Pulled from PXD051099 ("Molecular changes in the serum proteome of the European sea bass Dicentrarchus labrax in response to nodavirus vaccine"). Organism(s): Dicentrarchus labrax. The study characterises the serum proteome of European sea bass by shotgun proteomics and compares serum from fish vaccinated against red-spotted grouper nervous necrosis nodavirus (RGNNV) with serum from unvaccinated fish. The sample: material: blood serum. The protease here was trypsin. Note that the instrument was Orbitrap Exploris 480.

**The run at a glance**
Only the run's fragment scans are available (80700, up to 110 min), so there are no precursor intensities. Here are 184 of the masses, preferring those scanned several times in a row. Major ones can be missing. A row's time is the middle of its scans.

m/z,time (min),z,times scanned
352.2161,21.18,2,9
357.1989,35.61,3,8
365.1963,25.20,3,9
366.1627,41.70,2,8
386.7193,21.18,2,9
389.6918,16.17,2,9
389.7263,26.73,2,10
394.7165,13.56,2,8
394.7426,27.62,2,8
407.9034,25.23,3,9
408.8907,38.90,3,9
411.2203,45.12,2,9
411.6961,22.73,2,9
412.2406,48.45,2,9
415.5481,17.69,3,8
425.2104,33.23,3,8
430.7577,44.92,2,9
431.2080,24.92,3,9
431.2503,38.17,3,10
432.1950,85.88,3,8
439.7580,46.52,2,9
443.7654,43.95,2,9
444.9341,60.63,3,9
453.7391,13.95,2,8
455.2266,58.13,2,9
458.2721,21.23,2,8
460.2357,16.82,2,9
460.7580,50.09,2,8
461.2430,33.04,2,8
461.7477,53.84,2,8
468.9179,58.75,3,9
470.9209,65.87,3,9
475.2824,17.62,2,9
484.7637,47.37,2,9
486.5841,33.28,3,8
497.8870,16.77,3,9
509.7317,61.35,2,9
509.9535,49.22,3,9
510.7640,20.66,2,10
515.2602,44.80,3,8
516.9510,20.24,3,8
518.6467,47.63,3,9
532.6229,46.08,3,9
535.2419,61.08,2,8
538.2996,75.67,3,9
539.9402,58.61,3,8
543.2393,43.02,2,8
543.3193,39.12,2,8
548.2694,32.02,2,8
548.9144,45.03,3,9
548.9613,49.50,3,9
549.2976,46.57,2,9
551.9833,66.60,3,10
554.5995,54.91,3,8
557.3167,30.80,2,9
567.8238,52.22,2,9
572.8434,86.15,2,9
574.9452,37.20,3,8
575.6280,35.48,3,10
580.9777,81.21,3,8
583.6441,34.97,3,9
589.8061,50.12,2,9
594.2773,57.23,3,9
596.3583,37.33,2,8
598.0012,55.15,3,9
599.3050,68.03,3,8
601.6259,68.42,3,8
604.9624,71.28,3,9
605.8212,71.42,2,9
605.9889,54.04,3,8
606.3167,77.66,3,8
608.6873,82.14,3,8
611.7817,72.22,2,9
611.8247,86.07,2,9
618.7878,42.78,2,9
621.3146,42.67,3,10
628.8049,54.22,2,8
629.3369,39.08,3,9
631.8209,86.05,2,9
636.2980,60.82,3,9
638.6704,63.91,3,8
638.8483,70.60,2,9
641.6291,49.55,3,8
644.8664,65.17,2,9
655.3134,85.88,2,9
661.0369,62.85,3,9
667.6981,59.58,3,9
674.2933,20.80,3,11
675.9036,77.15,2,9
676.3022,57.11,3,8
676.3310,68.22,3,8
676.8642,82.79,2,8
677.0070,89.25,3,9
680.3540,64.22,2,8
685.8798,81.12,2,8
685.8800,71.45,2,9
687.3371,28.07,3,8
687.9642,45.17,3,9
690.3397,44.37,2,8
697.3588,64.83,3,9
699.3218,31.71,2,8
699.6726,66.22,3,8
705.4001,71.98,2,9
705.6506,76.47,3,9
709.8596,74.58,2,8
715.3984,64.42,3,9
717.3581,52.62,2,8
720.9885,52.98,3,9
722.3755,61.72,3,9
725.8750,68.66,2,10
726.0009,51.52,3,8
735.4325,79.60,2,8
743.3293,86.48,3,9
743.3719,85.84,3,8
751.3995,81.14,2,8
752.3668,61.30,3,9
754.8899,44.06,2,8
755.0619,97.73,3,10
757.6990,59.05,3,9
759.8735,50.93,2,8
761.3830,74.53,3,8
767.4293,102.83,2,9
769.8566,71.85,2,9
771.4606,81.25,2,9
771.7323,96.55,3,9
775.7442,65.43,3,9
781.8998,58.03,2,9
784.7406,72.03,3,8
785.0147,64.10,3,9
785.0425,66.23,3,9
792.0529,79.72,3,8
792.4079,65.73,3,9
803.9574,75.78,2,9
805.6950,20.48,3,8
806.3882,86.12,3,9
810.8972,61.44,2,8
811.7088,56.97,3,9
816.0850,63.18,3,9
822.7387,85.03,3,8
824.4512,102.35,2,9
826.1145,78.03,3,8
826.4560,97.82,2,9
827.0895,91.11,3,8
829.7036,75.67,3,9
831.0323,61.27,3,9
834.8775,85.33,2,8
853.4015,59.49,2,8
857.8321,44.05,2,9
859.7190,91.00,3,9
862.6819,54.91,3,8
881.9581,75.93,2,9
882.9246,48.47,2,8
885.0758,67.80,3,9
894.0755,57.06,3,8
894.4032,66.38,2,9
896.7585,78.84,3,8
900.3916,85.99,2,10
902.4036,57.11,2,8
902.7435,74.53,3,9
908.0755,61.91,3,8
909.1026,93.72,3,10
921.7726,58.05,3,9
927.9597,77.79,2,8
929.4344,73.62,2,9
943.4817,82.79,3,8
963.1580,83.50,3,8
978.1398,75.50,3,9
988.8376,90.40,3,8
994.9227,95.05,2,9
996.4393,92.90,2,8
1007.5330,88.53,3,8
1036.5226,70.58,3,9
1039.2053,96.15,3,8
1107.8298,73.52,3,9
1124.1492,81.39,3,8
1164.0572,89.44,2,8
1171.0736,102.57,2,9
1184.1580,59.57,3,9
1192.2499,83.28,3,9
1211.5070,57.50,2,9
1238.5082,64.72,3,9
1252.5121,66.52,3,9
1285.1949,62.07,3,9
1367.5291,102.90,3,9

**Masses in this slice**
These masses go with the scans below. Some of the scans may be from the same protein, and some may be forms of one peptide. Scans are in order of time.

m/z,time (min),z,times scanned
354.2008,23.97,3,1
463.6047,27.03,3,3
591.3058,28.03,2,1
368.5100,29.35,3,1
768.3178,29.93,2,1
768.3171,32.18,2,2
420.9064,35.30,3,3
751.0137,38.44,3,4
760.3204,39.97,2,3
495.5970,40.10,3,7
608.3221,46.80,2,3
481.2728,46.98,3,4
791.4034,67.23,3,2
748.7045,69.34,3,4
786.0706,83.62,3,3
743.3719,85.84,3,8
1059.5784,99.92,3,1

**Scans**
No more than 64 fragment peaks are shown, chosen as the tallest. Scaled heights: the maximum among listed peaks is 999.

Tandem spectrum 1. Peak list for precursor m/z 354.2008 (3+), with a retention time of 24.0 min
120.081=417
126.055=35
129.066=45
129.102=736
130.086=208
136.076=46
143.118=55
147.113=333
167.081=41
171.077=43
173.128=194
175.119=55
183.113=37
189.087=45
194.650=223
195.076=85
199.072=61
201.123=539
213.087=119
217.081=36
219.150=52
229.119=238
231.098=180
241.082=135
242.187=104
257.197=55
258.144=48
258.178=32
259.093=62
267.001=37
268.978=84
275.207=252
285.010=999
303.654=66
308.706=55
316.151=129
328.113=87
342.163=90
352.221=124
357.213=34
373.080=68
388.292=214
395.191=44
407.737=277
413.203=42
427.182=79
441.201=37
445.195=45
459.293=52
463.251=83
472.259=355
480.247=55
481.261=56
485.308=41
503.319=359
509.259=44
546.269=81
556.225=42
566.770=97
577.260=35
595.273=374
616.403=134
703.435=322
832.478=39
Call: VEESLDLKK
P(correct): 99%
From: Antithrombin-III (serpinc1, A0A8P4GC31)
Annotation: 129.102: y1-H2O; 130.086: y1-NH3; 147.113: y1; 189.087: ES-CO internal; 194.650: y3 2+; 199.072: ES-H2O internal; 201.123: a2; 217.081: ES internal; 229.119: b2; 231.098: EE-CO internal; 241.082: EE-H2O internal; 242.187: LK internal; 257.197: y2-H2O; 258.178: y2-NH3; 259.093: EE internal; 275.207: y2; 308.706: y5 2+; 316.151: SLD internal; 352.221: y6 2+; 357.213: DLK internal; 388.292: y3; 407.737: y7-H2O 2+; 427.182: b4-H2O; 445.195: b4; 472.259: y8-H2O 2+; 481.261: y8 2+; 485.308: y4-H2O; 503.319: y4; 616.403: y5; 703.435: y6; 832.478: y7

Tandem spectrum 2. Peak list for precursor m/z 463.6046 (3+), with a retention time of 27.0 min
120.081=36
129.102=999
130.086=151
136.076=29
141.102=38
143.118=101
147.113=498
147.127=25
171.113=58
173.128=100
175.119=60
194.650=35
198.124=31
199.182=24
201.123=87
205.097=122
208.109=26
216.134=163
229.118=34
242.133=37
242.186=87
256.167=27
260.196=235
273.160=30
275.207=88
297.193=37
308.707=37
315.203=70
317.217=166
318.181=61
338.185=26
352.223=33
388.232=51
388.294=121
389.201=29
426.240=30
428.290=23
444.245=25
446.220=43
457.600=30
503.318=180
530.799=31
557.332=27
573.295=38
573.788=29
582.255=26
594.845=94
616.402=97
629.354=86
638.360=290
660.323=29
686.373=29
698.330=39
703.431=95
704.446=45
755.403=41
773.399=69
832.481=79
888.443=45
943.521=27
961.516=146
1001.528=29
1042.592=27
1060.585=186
Against scan 1, this peptide measures about 328.21 Da heavier. Recurring here: scan 1's y3, y3 2+, y4, y5, y5 2+, y6, y6 2+ and y7. Moved by the same mass: scan 1's b2 to 557.332 (b5 here), b4 to 773.399 (b7 here).
Call: LSKVEESLDLKK
P(correct): 99%
From: Antithrombin-III (serpinc1, A0A8P4GC31)
Annotation: 129.102: y1-H2O; 130.086: y1-NH3; 147.113: y1; 173.128: a2; 194.650: y3 2+; 198.124: SK-H2O internal; 201.123: b2; 216.134: SK internal; 229.118: VE internal; 242.186: LK internal; 275.207: y2; 297.193: SKV-H2O internal; 308.707: y5 2+; 315.203: SKV internal; 352.223: y6 2+; 388.294: y3; 428.290: b4; 444.245: SKVE internal; 457.600: p-H2O 3+; 503.318: y4; 530.799: y9 2+; 557.332: b5; 594.845: y10 2+; 616.402: y5; 629.354: y11-H2O 2+; 638.360: y11 2+; 686.373: b6; 703.431: y6; 755.403: b7-H2O; 773.399: b7; 832.481: y7; 943.521: y8-H2O; 961.516: y8; 1001.528: b9; 1042.592: y9-H2O; 1060.585: y9

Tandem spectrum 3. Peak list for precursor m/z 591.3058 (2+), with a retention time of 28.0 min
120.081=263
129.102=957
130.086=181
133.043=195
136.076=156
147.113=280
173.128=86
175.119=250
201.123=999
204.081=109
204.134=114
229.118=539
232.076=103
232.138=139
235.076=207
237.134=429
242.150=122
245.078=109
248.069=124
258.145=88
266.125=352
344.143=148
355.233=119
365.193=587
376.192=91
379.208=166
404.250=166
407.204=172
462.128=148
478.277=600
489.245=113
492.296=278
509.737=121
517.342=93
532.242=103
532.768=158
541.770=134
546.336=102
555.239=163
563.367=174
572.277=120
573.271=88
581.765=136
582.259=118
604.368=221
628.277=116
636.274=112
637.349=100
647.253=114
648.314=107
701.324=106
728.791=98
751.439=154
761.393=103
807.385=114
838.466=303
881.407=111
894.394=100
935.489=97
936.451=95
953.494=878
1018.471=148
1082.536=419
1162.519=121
Call: VEDSFSLKEK
P(correct): 99%
From: Antithrombin-III (serpinc1, A0A8P4GC31)
Annotation: 120.081: immonium F; 129.102: y1-H2O; 130.086: y1-NH3; 147.113: y1; 201.123: a2; 229.118: b2; 245.078: ED internal; 258.145: y2-H2O; 344.143: b3; 404.250: y3; 509.737: b9-NH3 2+; 532.768: y9-H2O 2+; 541.770: y9 2+; 604.368: y5; 751.439: y6; 838.466: y7; 935.489: y8-H2O; 953.494: y8; 1018.471: b9-NH3; 1082.536: y9

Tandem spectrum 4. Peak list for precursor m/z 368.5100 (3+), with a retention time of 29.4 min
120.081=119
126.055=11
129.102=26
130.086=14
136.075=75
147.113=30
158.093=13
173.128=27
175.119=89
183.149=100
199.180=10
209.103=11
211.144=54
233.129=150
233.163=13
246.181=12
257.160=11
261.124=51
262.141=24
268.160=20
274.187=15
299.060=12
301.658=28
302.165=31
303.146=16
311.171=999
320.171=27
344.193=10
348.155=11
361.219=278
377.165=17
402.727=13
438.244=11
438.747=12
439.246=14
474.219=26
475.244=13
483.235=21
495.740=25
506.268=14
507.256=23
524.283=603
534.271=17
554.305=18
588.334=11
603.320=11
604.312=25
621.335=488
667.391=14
Call: YRYFPDDK
P(correct): 90%
From: Antithrombin-III (serpinc1, A0A8P4GC31)
Annotation: 120.081: immonium F; 129.102: y1-H2O; 130.086: y1-NH3; 136.075: immonium Y; 147.113: y1; 262.141: y2; 302.165: b2-H2O; 303.146: b2-NH3; 320.171: b2; 377.165: y3; 474.219: y4; 483.235: b3

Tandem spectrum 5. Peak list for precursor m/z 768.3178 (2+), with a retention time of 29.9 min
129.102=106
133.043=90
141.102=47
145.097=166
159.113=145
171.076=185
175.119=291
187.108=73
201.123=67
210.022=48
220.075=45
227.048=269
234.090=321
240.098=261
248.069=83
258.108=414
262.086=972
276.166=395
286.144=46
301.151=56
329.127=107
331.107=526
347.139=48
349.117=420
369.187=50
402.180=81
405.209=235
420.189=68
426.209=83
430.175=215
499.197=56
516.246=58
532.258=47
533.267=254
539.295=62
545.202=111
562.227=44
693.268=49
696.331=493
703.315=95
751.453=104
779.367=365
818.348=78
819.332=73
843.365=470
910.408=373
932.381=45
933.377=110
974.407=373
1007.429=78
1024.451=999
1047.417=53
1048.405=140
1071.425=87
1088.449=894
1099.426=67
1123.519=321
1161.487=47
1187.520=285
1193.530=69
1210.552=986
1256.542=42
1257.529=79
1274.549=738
Call: TC[+57.0215]SVNMM[+15.9949]YQETR
P(correct): 99%
From: Antithrombin-III (serpinc1, A0A8P4GC31)
Annotation: 133.043: immonium C(cam); 159.113: SV-CO internal; 175.119: y1; 187.108: SV internal; 220.075: C[+57.0215]S-CO internal; 234.090: a2; 240.098: QE-H2O internal; 248.069: C[+57.0215]S internal; 258.108: QE internal; 262.086: b2; 276.166: y2; 301.151: SVN internal; 329.127: C[+57.0215]SV-H2O internal; 331.107: b3-H2O; 347.139: C[+57.0215]SV internal; 349.117: b3; 405.209: y3; 430.175: b4-H2O; 516.246: y4-NH3; 533.267: y4; 545.202: b5-NH3; 562.227: b5; 693.268: b6; 696.331: y5; 779.367: y6-CH4SO; 843.365: y6; 910.408: y7-CH4SO; 974.407: y7; 1024.451: y8-CH4SO; 1071.425: y8-NH3; 1088.449: y8; 1123.519: y9-CH4SO; 1187.520: y9; 1210.552: y10-CH4SO; 1256.542: y10-H2O; 1257.529: y10-NH3; 1274.549: y10

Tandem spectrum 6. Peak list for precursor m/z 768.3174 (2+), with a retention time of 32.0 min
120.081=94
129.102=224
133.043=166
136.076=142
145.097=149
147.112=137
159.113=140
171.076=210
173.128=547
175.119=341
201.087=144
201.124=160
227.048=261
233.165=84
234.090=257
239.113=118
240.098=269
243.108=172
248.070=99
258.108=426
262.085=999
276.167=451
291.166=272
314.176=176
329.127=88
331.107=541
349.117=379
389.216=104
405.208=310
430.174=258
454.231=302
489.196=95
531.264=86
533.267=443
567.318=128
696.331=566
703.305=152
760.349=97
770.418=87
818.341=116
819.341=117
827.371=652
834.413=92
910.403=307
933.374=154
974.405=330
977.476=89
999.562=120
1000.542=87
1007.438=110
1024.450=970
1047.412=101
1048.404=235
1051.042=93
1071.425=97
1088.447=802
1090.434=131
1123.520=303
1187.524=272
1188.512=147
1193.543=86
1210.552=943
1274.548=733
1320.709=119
Same precursor as scan 5, but 2 min later. A modification may sit on another residue here, which would move the fragments between the two sites. Recurring here: scan 5's y2, y3, y4, y5, y7, y8, y9 and y10.
Call: TC[+57.0215]SVNM[+15.9949]MYQETR
P(correct): 98%
From: Antithrombin-III (serpinc1, A0A8P4GC31)
Annotation: 133.043: immonium C(cam); 136.076: immonium Y; 175.119: y1; 234.090: a2; 240.098: QE-H2O internal; 248.070: C[+57.0215]S internal; 258.108: QE internal; 262.085: b2; 276.167: y2; 331.107: b3-H2O; 349.117: b3; 405.208: y3; 430.174: b4-H2O; 533.267: y4; 696.331: y5; 827.371: y6; 910.403: y7-CH4SO; 974.405: y7; 1024.450: y8-CH4SO; 1071.425: y8-NH3; 1088.447: y8; 1123.520: y9-CH4SO; 1187.524: y9; 1210.552: y10-CH4SO; 1274.548: y10

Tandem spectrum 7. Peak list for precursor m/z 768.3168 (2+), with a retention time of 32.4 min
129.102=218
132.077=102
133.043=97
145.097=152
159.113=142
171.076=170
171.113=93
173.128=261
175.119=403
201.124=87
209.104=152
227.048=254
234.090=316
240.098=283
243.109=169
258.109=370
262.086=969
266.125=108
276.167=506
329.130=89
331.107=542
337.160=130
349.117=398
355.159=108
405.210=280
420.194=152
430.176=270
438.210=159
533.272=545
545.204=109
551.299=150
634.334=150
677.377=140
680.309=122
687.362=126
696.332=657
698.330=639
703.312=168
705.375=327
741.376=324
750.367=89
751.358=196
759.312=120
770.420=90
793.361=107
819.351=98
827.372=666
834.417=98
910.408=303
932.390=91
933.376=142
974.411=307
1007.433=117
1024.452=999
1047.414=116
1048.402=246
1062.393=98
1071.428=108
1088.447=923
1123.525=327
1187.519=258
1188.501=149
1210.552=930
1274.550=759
Same precursor as scan 6 and at about the same time. Shared peaks include that scan's y3, y4, y5, y6, y7, y8, y9 and y10.
Call: TC[+57.0215]SVNM[+15.9949]MYQETR
P(correct): 95%
From: Antithrombin-III (serpinc1, A0A8P4GC31)
Annotation: 133.043: immonium C(cam); 175.119: y1; 234.090: a2; 240.098: QE-H2O internal; 258.109: QE internal; 262.086: b2; 276.167: y2; 331.107: b3-H2O; 349.117: b3; 405.210: y3; 430.176: b4-H2O; 533.272: y4; 545.204: b5-NH3; 696.332: y5; 759.312: p-H2O 2+; 827.372: y6; 910.408: y7-CH4SO; 974.411: y7; 1024.452: y8-CH4SO; 1071.428: y8-NH3; 1088.447: y8; 1123.525: y9-CH4SO; 1187.519: y9; 1210.552: y10-CH4SO; 1274.550: y10

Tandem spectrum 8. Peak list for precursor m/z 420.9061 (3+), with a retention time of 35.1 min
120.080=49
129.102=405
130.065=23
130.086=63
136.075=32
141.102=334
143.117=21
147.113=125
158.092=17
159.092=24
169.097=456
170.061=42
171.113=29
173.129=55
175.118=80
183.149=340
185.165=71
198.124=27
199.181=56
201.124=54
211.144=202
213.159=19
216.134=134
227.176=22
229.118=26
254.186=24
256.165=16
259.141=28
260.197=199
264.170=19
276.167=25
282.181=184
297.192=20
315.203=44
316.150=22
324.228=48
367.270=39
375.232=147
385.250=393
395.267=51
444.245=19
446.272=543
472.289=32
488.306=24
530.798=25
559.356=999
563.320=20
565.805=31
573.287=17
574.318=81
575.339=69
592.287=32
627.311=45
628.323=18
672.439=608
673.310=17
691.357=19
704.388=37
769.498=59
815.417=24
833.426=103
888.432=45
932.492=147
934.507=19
Relative to scan 2, this peptide measures about 128.10 Da lighter. The peaks in common include that scan's b2 and y1. Moved by the same mass: scan 2's y3 to 260.197 (y2 here), y5 to 488.306 (y4 here), y6 to 575.339 (y5 here), y7 to 704.388 (y6 here), y8 to 833.426 (y7 here).
Call: LSKVEESLDLK
P(correct): 90%
From: Antithrombin-III (serpinc1, A0A8P4GC31)
Annotation: 129.102: y1-H2O; 130.086: y1-NH3; 147.113: y1; 173.129: a2; 201.124: b2; 260.197: y2; 488.306: y4; 530.798: y9 2+; 565.805: y10-NH3 2+; 574.318: y10 2+; 575.339: y5; 704.388: y6; 815.417: y7-H2O; 833.426: y7; 932.492: y8
Probable second peptide in the scan: APIIAVTR (2+, m/z 420.77): 169.097: b2; 175.118: y1; 276.167: y2; 282.181: b3; 375.232: y3; 395.267: b4; 446.272: y4; 559.356: y5; 672.439: y6; 769.498: y7

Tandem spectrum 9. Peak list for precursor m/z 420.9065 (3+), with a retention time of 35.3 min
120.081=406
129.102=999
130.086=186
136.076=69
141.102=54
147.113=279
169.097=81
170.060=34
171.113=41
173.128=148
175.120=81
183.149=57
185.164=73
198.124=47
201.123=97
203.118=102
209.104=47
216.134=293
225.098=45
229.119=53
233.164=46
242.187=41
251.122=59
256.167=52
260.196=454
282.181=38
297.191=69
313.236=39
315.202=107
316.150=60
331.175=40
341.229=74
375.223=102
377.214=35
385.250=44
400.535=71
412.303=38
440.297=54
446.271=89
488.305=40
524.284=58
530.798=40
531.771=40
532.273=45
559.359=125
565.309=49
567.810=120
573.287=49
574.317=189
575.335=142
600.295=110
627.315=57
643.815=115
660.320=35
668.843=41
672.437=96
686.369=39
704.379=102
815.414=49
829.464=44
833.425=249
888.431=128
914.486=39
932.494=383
The same precursor as scan 8 and at about the same time. Recurring here: that scan's y2, y4, y5, y6, y7, y8, y9 2+ and y10 2+.
Call: LSKVEESLDLK
P(correct): 99%
From: Antithrombin-III (serpinc1, A0A8P4GC31)
Annotation: 129.102: y1-H2O; 130.086: y1-NH3; 147.113: y1; 173.128: a2; 201.123: b2; 242.187: y2-H2O; 260.196: y2; 297.191: SKV-H2O internal; 315.202: SKV internal; 316.150: SLD internal; 375.223: y3; 488.305: y4; 530.798: y9 2+; 565.309: y10-H2O 2+; 574.317: y10 2+; 575.335: y5; 686.369: b6; 704.379: y6; 815.414: y7-H2O; 833.425: y7; 914.486: y8-H2O; 932.494: y8
Probable second peptide in the scan: APIIAVTR (2+, m/z 420.77): 169.097: b2; 175.120: y1; 282.181: b3; 446.271: y4; 559.359: y5; 672.437: y6

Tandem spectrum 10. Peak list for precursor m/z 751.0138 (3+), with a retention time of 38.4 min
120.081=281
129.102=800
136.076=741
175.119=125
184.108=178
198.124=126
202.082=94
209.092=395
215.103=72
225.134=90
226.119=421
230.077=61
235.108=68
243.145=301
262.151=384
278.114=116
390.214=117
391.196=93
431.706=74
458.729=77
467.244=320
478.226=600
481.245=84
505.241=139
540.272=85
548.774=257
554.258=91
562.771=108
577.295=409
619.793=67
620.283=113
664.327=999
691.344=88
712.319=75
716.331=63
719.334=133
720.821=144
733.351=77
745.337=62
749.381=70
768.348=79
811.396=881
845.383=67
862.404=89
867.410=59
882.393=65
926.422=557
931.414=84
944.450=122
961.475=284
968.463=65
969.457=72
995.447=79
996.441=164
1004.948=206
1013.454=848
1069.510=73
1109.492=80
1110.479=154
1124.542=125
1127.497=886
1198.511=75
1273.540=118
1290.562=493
Call: NKFDKDNVYNSDFSVSESR
P(correct): 99%
From: Antithrombin-III (serpinc1, A0A8P4GC31)
Annotation: 120.081: immonium F; 136.076: immonium Y; 175.119: y1; 202.082: NS internal; 225.134: b2-H2O; 226.119: b2-NH3; 230.077: DN internal; 235.108: FS internal; 243.145: b2; 262.151: y2; 278.114: YN internal; 390.214: b3; 391.196: y3; 431.706: b7 2+; 478.226: y4; 481.245: b8 2+; 505.241: b4; 554.258: b9-NH3 2+; 562.771: b9 2+; 577.295: y5; 619.793: b10 2+; 664.327: y6; 720.821: b12 2+; 745.337: p-NH3 3+; 811.396: y7; 845.383: b7-NH3; 862.404: b7; 926.422: y8; 931.414: y16 2+; 944.450: b8-NH3; 961.475: b8; 995.447: b17 2+; 1004.948: y17 2+; 1013.454: y9; 1109.492: y10-H2O; 1110.479: y10-NH3; 1124.542: b9; 1127.497: y10; 1273.540: y11-NH3; 1290.562: y11

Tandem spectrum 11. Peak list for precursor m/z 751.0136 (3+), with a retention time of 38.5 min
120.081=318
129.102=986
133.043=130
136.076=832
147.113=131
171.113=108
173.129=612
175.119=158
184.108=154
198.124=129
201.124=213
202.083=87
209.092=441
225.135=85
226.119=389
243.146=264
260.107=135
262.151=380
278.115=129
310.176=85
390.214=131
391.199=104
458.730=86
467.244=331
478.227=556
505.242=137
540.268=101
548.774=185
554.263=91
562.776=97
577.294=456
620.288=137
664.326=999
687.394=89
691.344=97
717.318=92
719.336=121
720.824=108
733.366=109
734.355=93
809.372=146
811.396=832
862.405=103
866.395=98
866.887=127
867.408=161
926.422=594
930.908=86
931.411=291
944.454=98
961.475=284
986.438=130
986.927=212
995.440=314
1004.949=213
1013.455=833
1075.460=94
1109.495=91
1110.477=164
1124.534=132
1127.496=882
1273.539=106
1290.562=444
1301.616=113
Same precursor as scan 10 and at about the same time. Shared peaks include that scan's y6, y7, y8, y9, y10, y11, y16 2+ and y17 2+.
Call: NKFDKDNVYNSDFSVSESR
P(correct): 99%
From: Antithrombin-III (serpinc1, A0A8P4GC31)
Annotation: 120.081: immonium F; 136.076: immonium Y; 175.119: y1; 202.083: NS internal; 225.135: b2-H2O; 226.119: b2-NH3; 243.146: b2; 262.151: y2; 278.115: YN internal; 390.214: b3; 391.199: KFD internal; 478.227: y4; 505.242: b4; 554.263: b9-NH3 2+; 562.776: b9 2+; 577.294: y5; 664.326: y6; 720.824: b12 2+; 811.396: y7; 862.405: b7; 926.422: y8; 931.411: y16 2+; 944.454: b8-NH3; 961.475: b8; 986.438: b17-H2O 2+; 986.927: b17-NH3 2+; 995.440: b17 2+; 1004.949: y17 2+; 1013.455: y9; 1109.495: y10-H2O; 1110.477: y10-NH3; 1124.534: b9; 1127.496: y10; 1273.539: y11-NH3; 1290.562: y11

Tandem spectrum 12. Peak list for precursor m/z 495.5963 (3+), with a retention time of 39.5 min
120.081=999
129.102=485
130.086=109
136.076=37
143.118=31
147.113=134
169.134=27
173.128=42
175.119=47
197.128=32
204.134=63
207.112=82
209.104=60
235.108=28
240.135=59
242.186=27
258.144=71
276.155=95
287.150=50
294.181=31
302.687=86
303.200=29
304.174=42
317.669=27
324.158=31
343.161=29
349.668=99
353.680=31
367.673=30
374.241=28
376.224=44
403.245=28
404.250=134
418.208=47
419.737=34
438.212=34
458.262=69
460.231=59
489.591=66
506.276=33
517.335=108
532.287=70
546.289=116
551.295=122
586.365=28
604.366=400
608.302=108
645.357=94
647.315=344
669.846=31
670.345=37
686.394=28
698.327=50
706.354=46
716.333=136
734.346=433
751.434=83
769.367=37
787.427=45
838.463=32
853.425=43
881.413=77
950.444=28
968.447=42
Against scan 3, this peptide measures about 303.17 Da heavier. Shared peaks include that scan's y1, y3, y5, y6 and y7. Shifted by that mass: scan 3's b2 to 532.287 (b4 here), b3 to 647.315 (b5 here).
Call: FRVEDSFSLKEK
P(correct): 99%
From: Antithrombin-III (serpinc1, A0A8P4GC31)
Annotation: 120.081: immonium F; 129.102: y1-H2O; 130.086: y1-NH3; 147.113: y1; 207.112: SF-CO internal; 235.108: SF internal; 242.186: LK internal; 258.144: y2-H2O; 276.155: y2; 287.150: b2-NH3; 302.687: y5 2+; 304.174: b2; 324.158: b5 2+; 367.673: b6 2+; 376.224: y6 2+; 403.245: b3; 404.250: y3; 419.737: y7 2+; 458.262: SLKE internal; 489.591: p-H2O 3+; 517.335: y4; 532.287: b4; 604.366: y5; 647.315: b5; 706.354: a6; 716.333: b6-H2O; 734.346: b6; 751.434: y6; 838.463: y7; 853.425: a7; 881.413: b7; 950.444: b8-H2O; 968.447: b8
Probable second peptide in the scan: AHGATIM[+15.9949]AAVGDAVGK (3+, m/z 495.59): 204.134: y2; 209.104: b2; 303.200: y3; 374.241: y4; 438.212: b5; 546.289: y6; 551.295: b6; 645.357: y7; 698.327: b7; 769.367: b8; 787.427: y9

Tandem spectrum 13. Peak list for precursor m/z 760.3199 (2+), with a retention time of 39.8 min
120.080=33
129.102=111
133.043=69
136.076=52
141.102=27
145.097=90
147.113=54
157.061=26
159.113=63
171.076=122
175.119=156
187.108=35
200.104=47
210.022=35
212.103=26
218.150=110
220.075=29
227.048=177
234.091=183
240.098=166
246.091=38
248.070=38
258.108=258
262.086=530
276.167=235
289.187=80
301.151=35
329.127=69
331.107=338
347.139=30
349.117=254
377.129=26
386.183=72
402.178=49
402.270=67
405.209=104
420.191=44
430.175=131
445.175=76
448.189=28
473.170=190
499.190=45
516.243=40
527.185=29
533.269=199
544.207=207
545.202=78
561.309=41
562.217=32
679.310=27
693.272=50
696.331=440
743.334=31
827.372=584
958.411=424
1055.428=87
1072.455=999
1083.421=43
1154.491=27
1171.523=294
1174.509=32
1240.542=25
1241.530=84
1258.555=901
Relative to scan 7, this peptide measures about 15.99 Da lighter. The peaks in common include scan 7's b2, b3, y1, y2, y3, y4, y5 and y6. Moved by the same mass: scan 7's y7 to 958.411, y8 to 1072.455, y9 to 1171.523, y10 to 1258.555.
Call: TC[+57.0215]SVNMMYQETR
P(correct): 99%
From: Antithrombin-III (serpinc1, A0A8P4GC31)
Annotation: 133.043: immonium C(cam); 136.076: immonium Y; 159.113: SV-CO internal; 175.119: y1; 187.108: SV internal; 220.075: C[+57.0215]S-CO internal; 234.091: a2; 240.098: QE-H2O internal; 246.091: NM internal; 248.070: C[+57.0215]S internal; 258.108: QE internal; 262.086: b2; 276.167: y2; 301.151: SVN internal; 329.127: C[+57.0215]SV-H2O internal; 331.107: b3-H2O; 347.139: C[+57.0215]SV internal; 349.117: b3; 377.129: NMM internal; 405.209: y3; 420.191: a4; 430.175: b4-H2O; 448.189: b4; 516.243: y4-NH3; 533.269: y4; 545.202: b5-NH3; 679.310: y5-NH3; 693.272: b6; 696.331: y5; 827.372: y6; 958.411: y7; 1055.428: y8-NH3; 1072.455: y8; 1154.491: y9-NH3; 1171.523: y9; 1240.542: y10-H2O; 1241.530: y10-NH3; 1258.555: y10

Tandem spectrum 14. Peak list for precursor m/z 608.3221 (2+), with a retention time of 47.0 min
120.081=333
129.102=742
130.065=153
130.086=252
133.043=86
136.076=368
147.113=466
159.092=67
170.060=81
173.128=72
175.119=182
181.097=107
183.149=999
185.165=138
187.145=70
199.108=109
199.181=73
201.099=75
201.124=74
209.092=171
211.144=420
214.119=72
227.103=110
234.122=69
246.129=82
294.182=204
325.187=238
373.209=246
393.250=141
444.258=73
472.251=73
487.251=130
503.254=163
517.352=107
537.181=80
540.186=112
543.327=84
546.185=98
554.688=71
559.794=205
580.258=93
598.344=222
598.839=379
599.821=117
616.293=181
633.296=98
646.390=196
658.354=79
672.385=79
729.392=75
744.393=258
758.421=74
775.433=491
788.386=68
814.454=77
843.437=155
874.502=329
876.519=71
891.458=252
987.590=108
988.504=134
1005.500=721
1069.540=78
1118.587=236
Call: PLNFKENPEK
P(correct): 99%
From: Antithrombin-III (serpinc1, A0A8P4GC31)
Annotation: 120.081: immonium F; 129.102: y1-H2O; 130.086: y1-NH3; 147.113: y1; 183.149: a2; 199.108: PE-CO internal; 209.092: PE-H2O internal; 211.144: b2; 227.103: PE internal; 325.187: b3; 373.209: y3; 444.258: a4; 472.251: b4; 487.251: y4; 503.254: y8 2+; 559.794: y9 2+; 616.293: y5; 729.392: b6; 744.393: y6; 843.437: b7; 891.458: y7; 1005.500: y8; 1069.540: b9; 1118.587: y9

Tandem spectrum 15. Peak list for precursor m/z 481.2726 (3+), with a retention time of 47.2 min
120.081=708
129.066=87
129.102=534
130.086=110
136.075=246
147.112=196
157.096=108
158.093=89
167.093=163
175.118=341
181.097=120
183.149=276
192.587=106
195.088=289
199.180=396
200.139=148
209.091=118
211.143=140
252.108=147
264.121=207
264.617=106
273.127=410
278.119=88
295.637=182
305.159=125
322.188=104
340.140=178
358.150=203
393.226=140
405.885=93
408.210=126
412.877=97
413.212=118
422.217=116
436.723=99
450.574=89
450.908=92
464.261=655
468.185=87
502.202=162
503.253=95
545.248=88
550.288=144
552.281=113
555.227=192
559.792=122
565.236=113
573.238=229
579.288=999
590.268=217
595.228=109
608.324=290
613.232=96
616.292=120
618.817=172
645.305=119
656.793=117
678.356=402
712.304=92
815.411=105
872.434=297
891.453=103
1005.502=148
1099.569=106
Relative to scan 14, this peptide measures about 226.17 Da heavier. Shared peaks include scan 14's y1, y5, y7, y8, y8 2+ and y9 2+.
Call: LLPLNFKENPEK
P(correct): 99%
From: Antithrombin-III (serpinc1, A0A8P4GC31)
Annotation: 120.081: immonium F; 129.102: y1-H2O; 130.086: y1-NH3; 147.112: y1; 199.180: a2; 405.885: y10 3+; 503.253: y8 2+; 559.792: y9 2+; 608.324: y10 2+; 616.292: y5; 891.453: y7; 1005.502: y8

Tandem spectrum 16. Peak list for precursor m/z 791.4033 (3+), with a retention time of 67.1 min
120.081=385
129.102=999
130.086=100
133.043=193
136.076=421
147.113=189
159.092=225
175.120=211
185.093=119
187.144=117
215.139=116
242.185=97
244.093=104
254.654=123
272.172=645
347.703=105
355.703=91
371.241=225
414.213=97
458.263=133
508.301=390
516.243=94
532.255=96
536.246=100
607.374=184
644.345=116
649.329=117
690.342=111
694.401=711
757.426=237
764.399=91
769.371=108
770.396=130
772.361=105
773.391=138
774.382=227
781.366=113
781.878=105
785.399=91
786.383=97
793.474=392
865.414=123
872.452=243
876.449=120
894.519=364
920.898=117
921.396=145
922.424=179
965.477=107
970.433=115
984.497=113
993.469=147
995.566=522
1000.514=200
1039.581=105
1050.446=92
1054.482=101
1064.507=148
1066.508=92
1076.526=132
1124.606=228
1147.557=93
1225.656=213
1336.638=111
Call: KLTDWLDQM[+15.9949]TETTVSVHVPR
P(correct): 99%
From: Antithrombin-III (serpinc1, A0A8P4GC31)
Annotation: 159.092: immonium W; 175.120: y1; 187.144: LT-CO internal; 215.139: LT internal; 242.185: b2; 244.093: DQ internal; 254.654: y4 2+; 272.172: y2; 347.703: y6 2+; 371.241: y3; 458.263: b4; 508.301: y4; 516.243: LTDW internal; 607.374: y5; 644.345: b5; 694.401: y6; 757.426: b6; 781.366: b13-H2O 2+; 785.399: p-H2O 3+; 793.474: y7; 872.452: b7; 894.519: y8; 995.566: y9; 1000.514: b8; 1124.606: y10; 1147.557: b9; 1225.656: y11

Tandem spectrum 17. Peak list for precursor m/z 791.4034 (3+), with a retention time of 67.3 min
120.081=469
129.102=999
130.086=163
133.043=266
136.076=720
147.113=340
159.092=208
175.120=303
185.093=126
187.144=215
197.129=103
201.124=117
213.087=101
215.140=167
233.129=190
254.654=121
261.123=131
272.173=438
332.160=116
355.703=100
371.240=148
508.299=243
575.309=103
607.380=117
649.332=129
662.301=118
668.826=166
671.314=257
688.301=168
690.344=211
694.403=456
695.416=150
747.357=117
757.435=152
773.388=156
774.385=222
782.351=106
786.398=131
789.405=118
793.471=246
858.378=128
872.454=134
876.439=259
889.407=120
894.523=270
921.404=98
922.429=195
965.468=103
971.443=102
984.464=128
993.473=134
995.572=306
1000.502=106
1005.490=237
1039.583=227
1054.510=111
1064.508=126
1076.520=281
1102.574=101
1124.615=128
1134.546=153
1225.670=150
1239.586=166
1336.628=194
Same precursor as scan 16 and at about the same time. Shared peaks include scan 16's y4, y4 2+, y6, y7, y8, y9, y10 and y11.
Call: KLTDWLDQM[+15.9949]TETTVSVHVPR
P(correct): 99%
From: Antithrombin-III (serpinc1, A0A8P4GC31)
Annotation: 159.092: immonium W; 175.120: y1; 254.654: y4 2+; 272.173: y2; 371.240: y3; 508.299: y4; 694.403: y6; 757.435: b6; 793.471: y7; 872.454: b7; 894.523: y8; 995.572: y9; 1000.502: b8; 1124.615: y10; 1225.670: y11

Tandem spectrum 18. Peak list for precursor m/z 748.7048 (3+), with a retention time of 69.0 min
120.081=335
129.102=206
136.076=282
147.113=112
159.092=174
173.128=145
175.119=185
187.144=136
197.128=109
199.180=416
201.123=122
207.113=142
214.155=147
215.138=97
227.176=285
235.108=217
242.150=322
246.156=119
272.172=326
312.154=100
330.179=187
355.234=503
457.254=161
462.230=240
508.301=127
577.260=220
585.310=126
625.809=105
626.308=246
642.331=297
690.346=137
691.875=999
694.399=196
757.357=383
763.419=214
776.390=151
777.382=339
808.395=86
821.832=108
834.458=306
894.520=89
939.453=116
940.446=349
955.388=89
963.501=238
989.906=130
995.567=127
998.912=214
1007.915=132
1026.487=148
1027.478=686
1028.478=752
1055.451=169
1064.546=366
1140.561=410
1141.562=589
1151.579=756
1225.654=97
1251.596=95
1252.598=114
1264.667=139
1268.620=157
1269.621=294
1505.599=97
Relative to scan 16, the neutral mass is about 128.10 Da lighter. The peaks in common include scan 16's y1, y2, y4, y6, y8, y9 and y11.
Call: LTDWLDQM[+15.9949]TETTVSVHVPR
P(correct): 90%
From: Antithrombin-III (serpinc1, A0A8P4GC31)
Annotation: 159.092: immonium W; 175.119: y1; 187.144: a2; 197.128: b2-H2O; 215.138: b2; 272.172: y2; 312.154: b3-H2O; 508.301: y4; 694.399: y6; 808.395: y14 2+; 894.520: y8; 995.567: y9; 1026.487: b18-H2O 2+; 1225.654: y11
Probable second peptide in the scan: ILQLSYSLNSEAR (2+, m/z 747.40): 227.176: b2; 246.156: y2; 355.234: b3; 462.230: y4; 776.390: y7; 939.453: y8

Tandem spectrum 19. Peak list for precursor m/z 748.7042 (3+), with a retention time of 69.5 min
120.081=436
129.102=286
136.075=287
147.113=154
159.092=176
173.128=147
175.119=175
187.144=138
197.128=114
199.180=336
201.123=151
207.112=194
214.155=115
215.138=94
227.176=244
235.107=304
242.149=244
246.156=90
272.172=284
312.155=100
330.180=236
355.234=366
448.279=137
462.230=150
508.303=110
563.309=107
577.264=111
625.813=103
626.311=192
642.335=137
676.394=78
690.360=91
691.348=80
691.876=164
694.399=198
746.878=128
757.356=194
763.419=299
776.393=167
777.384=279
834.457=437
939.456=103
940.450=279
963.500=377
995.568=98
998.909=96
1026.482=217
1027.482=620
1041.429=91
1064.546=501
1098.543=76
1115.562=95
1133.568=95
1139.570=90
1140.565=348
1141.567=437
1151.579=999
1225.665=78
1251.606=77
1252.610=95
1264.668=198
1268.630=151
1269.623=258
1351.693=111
Same precursor as scan 18 and at about the same time. The peaks in common include scan 18's b2, y1, y2, y4, y6, y9 and y11.
Call: LTDWLDQM[+15.9949]TETTVSVHVPR
P(correct): 90%
From: Antithrombin-III (serpinc1, A0A8P4GC31)
Annotation: 159.092: immonium W; 175.119: y1; 187.144: a2; 197.128: b2-H2O; 215.138: b2; 272.172: y2; 312.155: b3-H2O; 508.303: y4; 676.394: y6-H2O; 694.399: y6; 995.568: y9; 1026.482: b18-H2O 2+; 1225.665: y11
Probable second peptide in the scan: ILQLSYSLNSEAR (2+, m/z 747.40): 227.176: b2; 246.156: y2; 355.234: b3; 462.230: y4; 776.393: y7; 939.456: y8; 1139.570: y10

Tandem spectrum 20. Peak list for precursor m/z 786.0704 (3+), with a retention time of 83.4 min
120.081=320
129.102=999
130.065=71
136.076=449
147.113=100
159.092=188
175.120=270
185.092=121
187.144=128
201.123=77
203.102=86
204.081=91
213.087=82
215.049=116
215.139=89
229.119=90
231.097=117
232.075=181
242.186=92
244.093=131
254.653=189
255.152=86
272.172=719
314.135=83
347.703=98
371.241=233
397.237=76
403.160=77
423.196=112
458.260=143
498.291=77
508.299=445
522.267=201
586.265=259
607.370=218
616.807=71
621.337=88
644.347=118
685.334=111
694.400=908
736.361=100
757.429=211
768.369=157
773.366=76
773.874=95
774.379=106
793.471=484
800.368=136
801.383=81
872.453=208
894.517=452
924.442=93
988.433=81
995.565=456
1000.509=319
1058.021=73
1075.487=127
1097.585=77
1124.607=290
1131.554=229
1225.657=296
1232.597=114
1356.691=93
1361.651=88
Compared with scan 16, this peptide measures about 16.00 Da lighter. Recurring here: that scan's y5, y6, y6 2+, y7, y8, y9, y10 and y11. Shifted by that mass: scan 16's b9 to 1131.554.
Call: KLTDWLDQMTETTVSVHVPR
P(correct): 99%
From: Antithrombin-III (serpinc1, A0A8P4GC31)
Annotation: 159.092: immonium W; 175.120: y1; 185.092: TT-H2O internal; 187.144: LT-CO internal; 201.123: TV internal; 203.102: TT internal; 213.087: TE-H2O internal; 215.139: LT internal; 229.119: LD internal; 231.097: TE internal; 242.186: b2; 244.093: DQ internal; 254.653: y4 2+; 272.172: y2; 347.703: y6 2+; 371.241: y3; 397.237: y7 2+; 403.160: TDW internal; 458.260: b4; 498.291: y9 2+; 508.299: y4; 607.370: y5; 616.807: b10 2+; 644.347: b5; 694.400: y6; 757.429: b6; 773.366: b13-H2O 2+; 773.874: b13-H2O 2+ 13C; 774.379: b13-H2O 2+ 13C2; 793.471: y7; 872.453: b7; 894.517: y8; 995.565: y9; 1000.509: b8; 1058.021: y18 2+; 1124.607: y10; 1131.554: b9; 1225.657: y11; 1232.597: b10; 1356.691: y12; 1361.651: b11

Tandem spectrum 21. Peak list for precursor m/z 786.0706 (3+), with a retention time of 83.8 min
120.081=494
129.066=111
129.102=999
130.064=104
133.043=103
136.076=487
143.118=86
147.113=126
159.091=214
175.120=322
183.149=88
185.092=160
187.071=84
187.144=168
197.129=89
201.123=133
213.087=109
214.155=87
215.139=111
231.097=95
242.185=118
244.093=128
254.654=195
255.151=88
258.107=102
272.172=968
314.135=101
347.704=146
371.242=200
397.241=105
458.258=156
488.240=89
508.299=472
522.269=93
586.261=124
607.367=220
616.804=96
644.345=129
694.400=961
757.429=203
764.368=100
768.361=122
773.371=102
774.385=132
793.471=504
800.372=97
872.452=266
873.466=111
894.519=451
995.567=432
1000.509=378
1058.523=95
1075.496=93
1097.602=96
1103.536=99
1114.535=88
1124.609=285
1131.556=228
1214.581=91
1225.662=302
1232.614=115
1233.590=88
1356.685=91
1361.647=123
Same precursor as scan 20 and at about the same time. The peaks in common include that scan's y6 2+, y7, y7 2+, y8, y9, y10, y11 and y12.
Call: KLTDWLDQMTETTVSVHVPR
P(correct): 99%
From: Antithrombin-III (serpinc1, A0A8P4GC31)
Annotation: 159.091: immonium W; 175.120: y1; 187.144: LT-CO internal; 197.129: VP internal; 201.123: TV internal; 213.087: TE-H2O internal; 215.139: LT internal; 231.097: TE internal; 242.185: b2; 244.093: DQ internal; 254.654: y4 2+; 272.172: y2; 347.704: y6 2+; 371.242: y3; 397.241: y7 2+; 458.258: b4; 508.299: y4; 607.367: y5; 616.804: b10 2+; 644.345: b5; 694.400: y6; 757.429: b6; 773.371: b13-H2O 2+; 793.471: y7; 872.452: b7; 894.519: y8; 995.567: y9; 1000.509: b8; 1124.609: y10; 1131.556: b9; 1214.581: b10-H2O; 1225.662: y11; 1232.614: b10; 1356.685: y12; 1361.647: b11

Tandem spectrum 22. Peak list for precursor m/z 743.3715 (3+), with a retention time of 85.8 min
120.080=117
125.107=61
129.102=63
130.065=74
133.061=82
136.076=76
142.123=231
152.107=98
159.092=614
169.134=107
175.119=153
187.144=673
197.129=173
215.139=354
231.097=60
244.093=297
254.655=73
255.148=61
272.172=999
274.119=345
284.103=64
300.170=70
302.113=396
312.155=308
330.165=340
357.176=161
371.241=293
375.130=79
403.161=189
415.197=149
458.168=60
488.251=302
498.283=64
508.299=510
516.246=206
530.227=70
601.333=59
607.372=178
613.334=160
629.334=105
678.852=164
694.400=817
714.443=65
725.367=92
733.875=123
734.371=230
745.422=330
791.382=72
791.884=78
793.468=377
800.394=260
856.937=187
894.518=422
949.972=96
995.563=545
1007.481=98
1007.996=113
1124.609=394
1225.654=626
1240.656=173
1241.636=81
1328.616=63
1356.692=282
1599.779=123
Compared with scan 19, the neutral mass is about 16.00 Da lighter. The peaks in common include scan 19's b2, y1, y2, y4, y6, y9 and y11.
Call: LTDWLDQMTETTVSVHVPR
P(correct): 99%
From: Antithrombin-III (serpinc1, A0A8P4GC31)
Annotation: 159.092: immonium W; 175.119: y1; 187.144: a2; 197.129: b2-H2O; 215.139: b2; 231.097: TE internal; 244.093: DQ internal; 254.655: y4 2+; 255.148: y2-NH3; 272.172: y2; 274.119: DW-CO internal; 300.170: WL internal; 302.113: DW internal; 312.155: b3-H2O; 330.165: b3; 357.176: LDQ internal; 371.241: y3; 403.161: TDW internal; 415.197: DWL internal; 488.251: a4; 498.283: y9 2+; 508.299: y4; 516.246: b4; 530.227: DWLD internal; 601.333: a5; 607.372: y5; 613.334: y11 2+; 629.334: b5; 678.852: y12 2+; 694.400: y6; 733.875: y13-H2O 2+; 734.371: y13-NH3 2+; 791.382: y14-H2O 2+; 791.884: y14-NH3 2+; 793.468: y7; 800.394: y14 2+; 856.937: y15 2+; 894.518: y8; 949.972: y16 2+; 995.563: y9; 1007.481: y17 2+; 1124.609: y10; 1225.654: y11; 1356.692: y12; 1599.779: y14

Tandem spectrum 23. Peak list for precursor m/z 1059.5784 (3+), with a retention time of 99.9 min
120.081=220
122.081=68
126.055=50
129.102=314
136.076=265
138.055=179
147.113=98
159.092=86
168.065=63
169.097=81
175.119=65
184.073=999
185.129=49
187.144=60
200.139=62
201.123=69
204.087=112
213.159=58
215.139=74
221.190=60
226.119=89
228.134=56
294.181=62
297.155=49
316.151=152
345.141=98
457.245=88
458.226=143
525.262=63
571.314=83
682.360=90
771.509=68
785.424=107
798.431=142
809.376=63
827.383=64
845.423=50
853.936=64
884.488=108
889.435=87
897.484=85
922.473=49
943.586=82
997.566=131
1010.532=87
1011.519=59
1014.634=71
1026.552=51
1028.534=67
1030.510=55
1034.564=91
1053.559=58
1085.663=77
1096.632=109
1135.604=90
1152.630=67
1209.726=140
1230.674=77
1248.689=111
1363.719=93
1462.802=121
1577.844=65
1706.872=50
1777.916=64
Call: TENLIQDTLPAGALDSNTILVLVNTIYFK
P(correct): 90%
From: Antithrombin-III (serpinc1, A0A8P4GC31)
Annotation: 120.081: immonium F; 129.102: y1-H2O; 136.076: immonium Y; 147.113: y1; 226.119: PAG internal; 294.181: y2; 297.155: PAGA internal; 316.151: LDS internal; 345.141: b3; 457.245: y3; 458.226: b4; 571.314: b5; 785.424: y6; 884.488: y7; 997.566: y8; 1010.532: b9-H2O; 1011.519: b9-NH3; 1028.534: b9; 1053.559: p-H2O 3+; 1096.632: y9; 1209.726: y10; 1230.674: y23-H2O 2+

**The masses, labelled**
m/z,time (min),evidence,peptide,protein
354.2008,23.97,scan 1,VEESLDLKK,serpinc1
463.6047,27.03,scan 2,LSKVEESLDLKK,serpinc1
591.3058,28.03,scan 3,VEDSFSLKEK,serpinc1
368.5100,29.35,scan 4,YRYFPDDK,serpinc1
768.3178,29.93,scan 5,TC[+57.0215]SVNMM[+15.9949]YQETR,serpinc1
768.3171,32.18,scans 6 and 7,TC[+57.0215]SVNM[+15.9949]MYQETR,serpinc1
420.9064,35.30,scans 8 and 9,LSKVEESLDLK,serpinc1
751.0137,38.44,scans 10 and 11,NKFDKDNVYNSDFSVSESR,serpinc1
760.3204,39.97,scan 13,TC[+57.0215]SVNMMYQETR,serpinc1
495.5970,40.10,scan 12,FRVEDSFSLKEK,serpinc1
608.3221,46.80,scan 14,PLNFKENPEK,serpinc1
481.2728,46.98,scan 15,LLPLNFKENPEK,serpinc1
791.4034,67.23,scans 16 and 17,KLTDWLDQM[+15.9949]TETTVSVHVPR,serpinc1
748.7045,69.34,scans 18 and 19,LTDWLDQM[+15.9949]TETTVSVHVPR,serpinc1
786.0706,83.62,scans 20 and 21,KLTDWLDQMTETTVSVHVPR,serpinc1
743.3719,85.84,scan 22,LTDWLDQMTETTVSVHVPR,serpinc1
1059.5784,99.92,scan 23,TENLIQDTLPAGALDSNTILVLVNTIYFK,serpinc1

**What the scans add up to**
- Scans 1, 2, 3, 4, 5, 6, 7, 8, 9, 10, 11, 12, 13, 14, 15, 16, 17, 18, 19, 20, 21, 22 and 23: 13 peptides of Antithrombin-III (serpinc1, A0A8P4GC31). These scans cover residues 190-201, 214-242, 247-277, 280-287 and 313-355 of its 453 residues.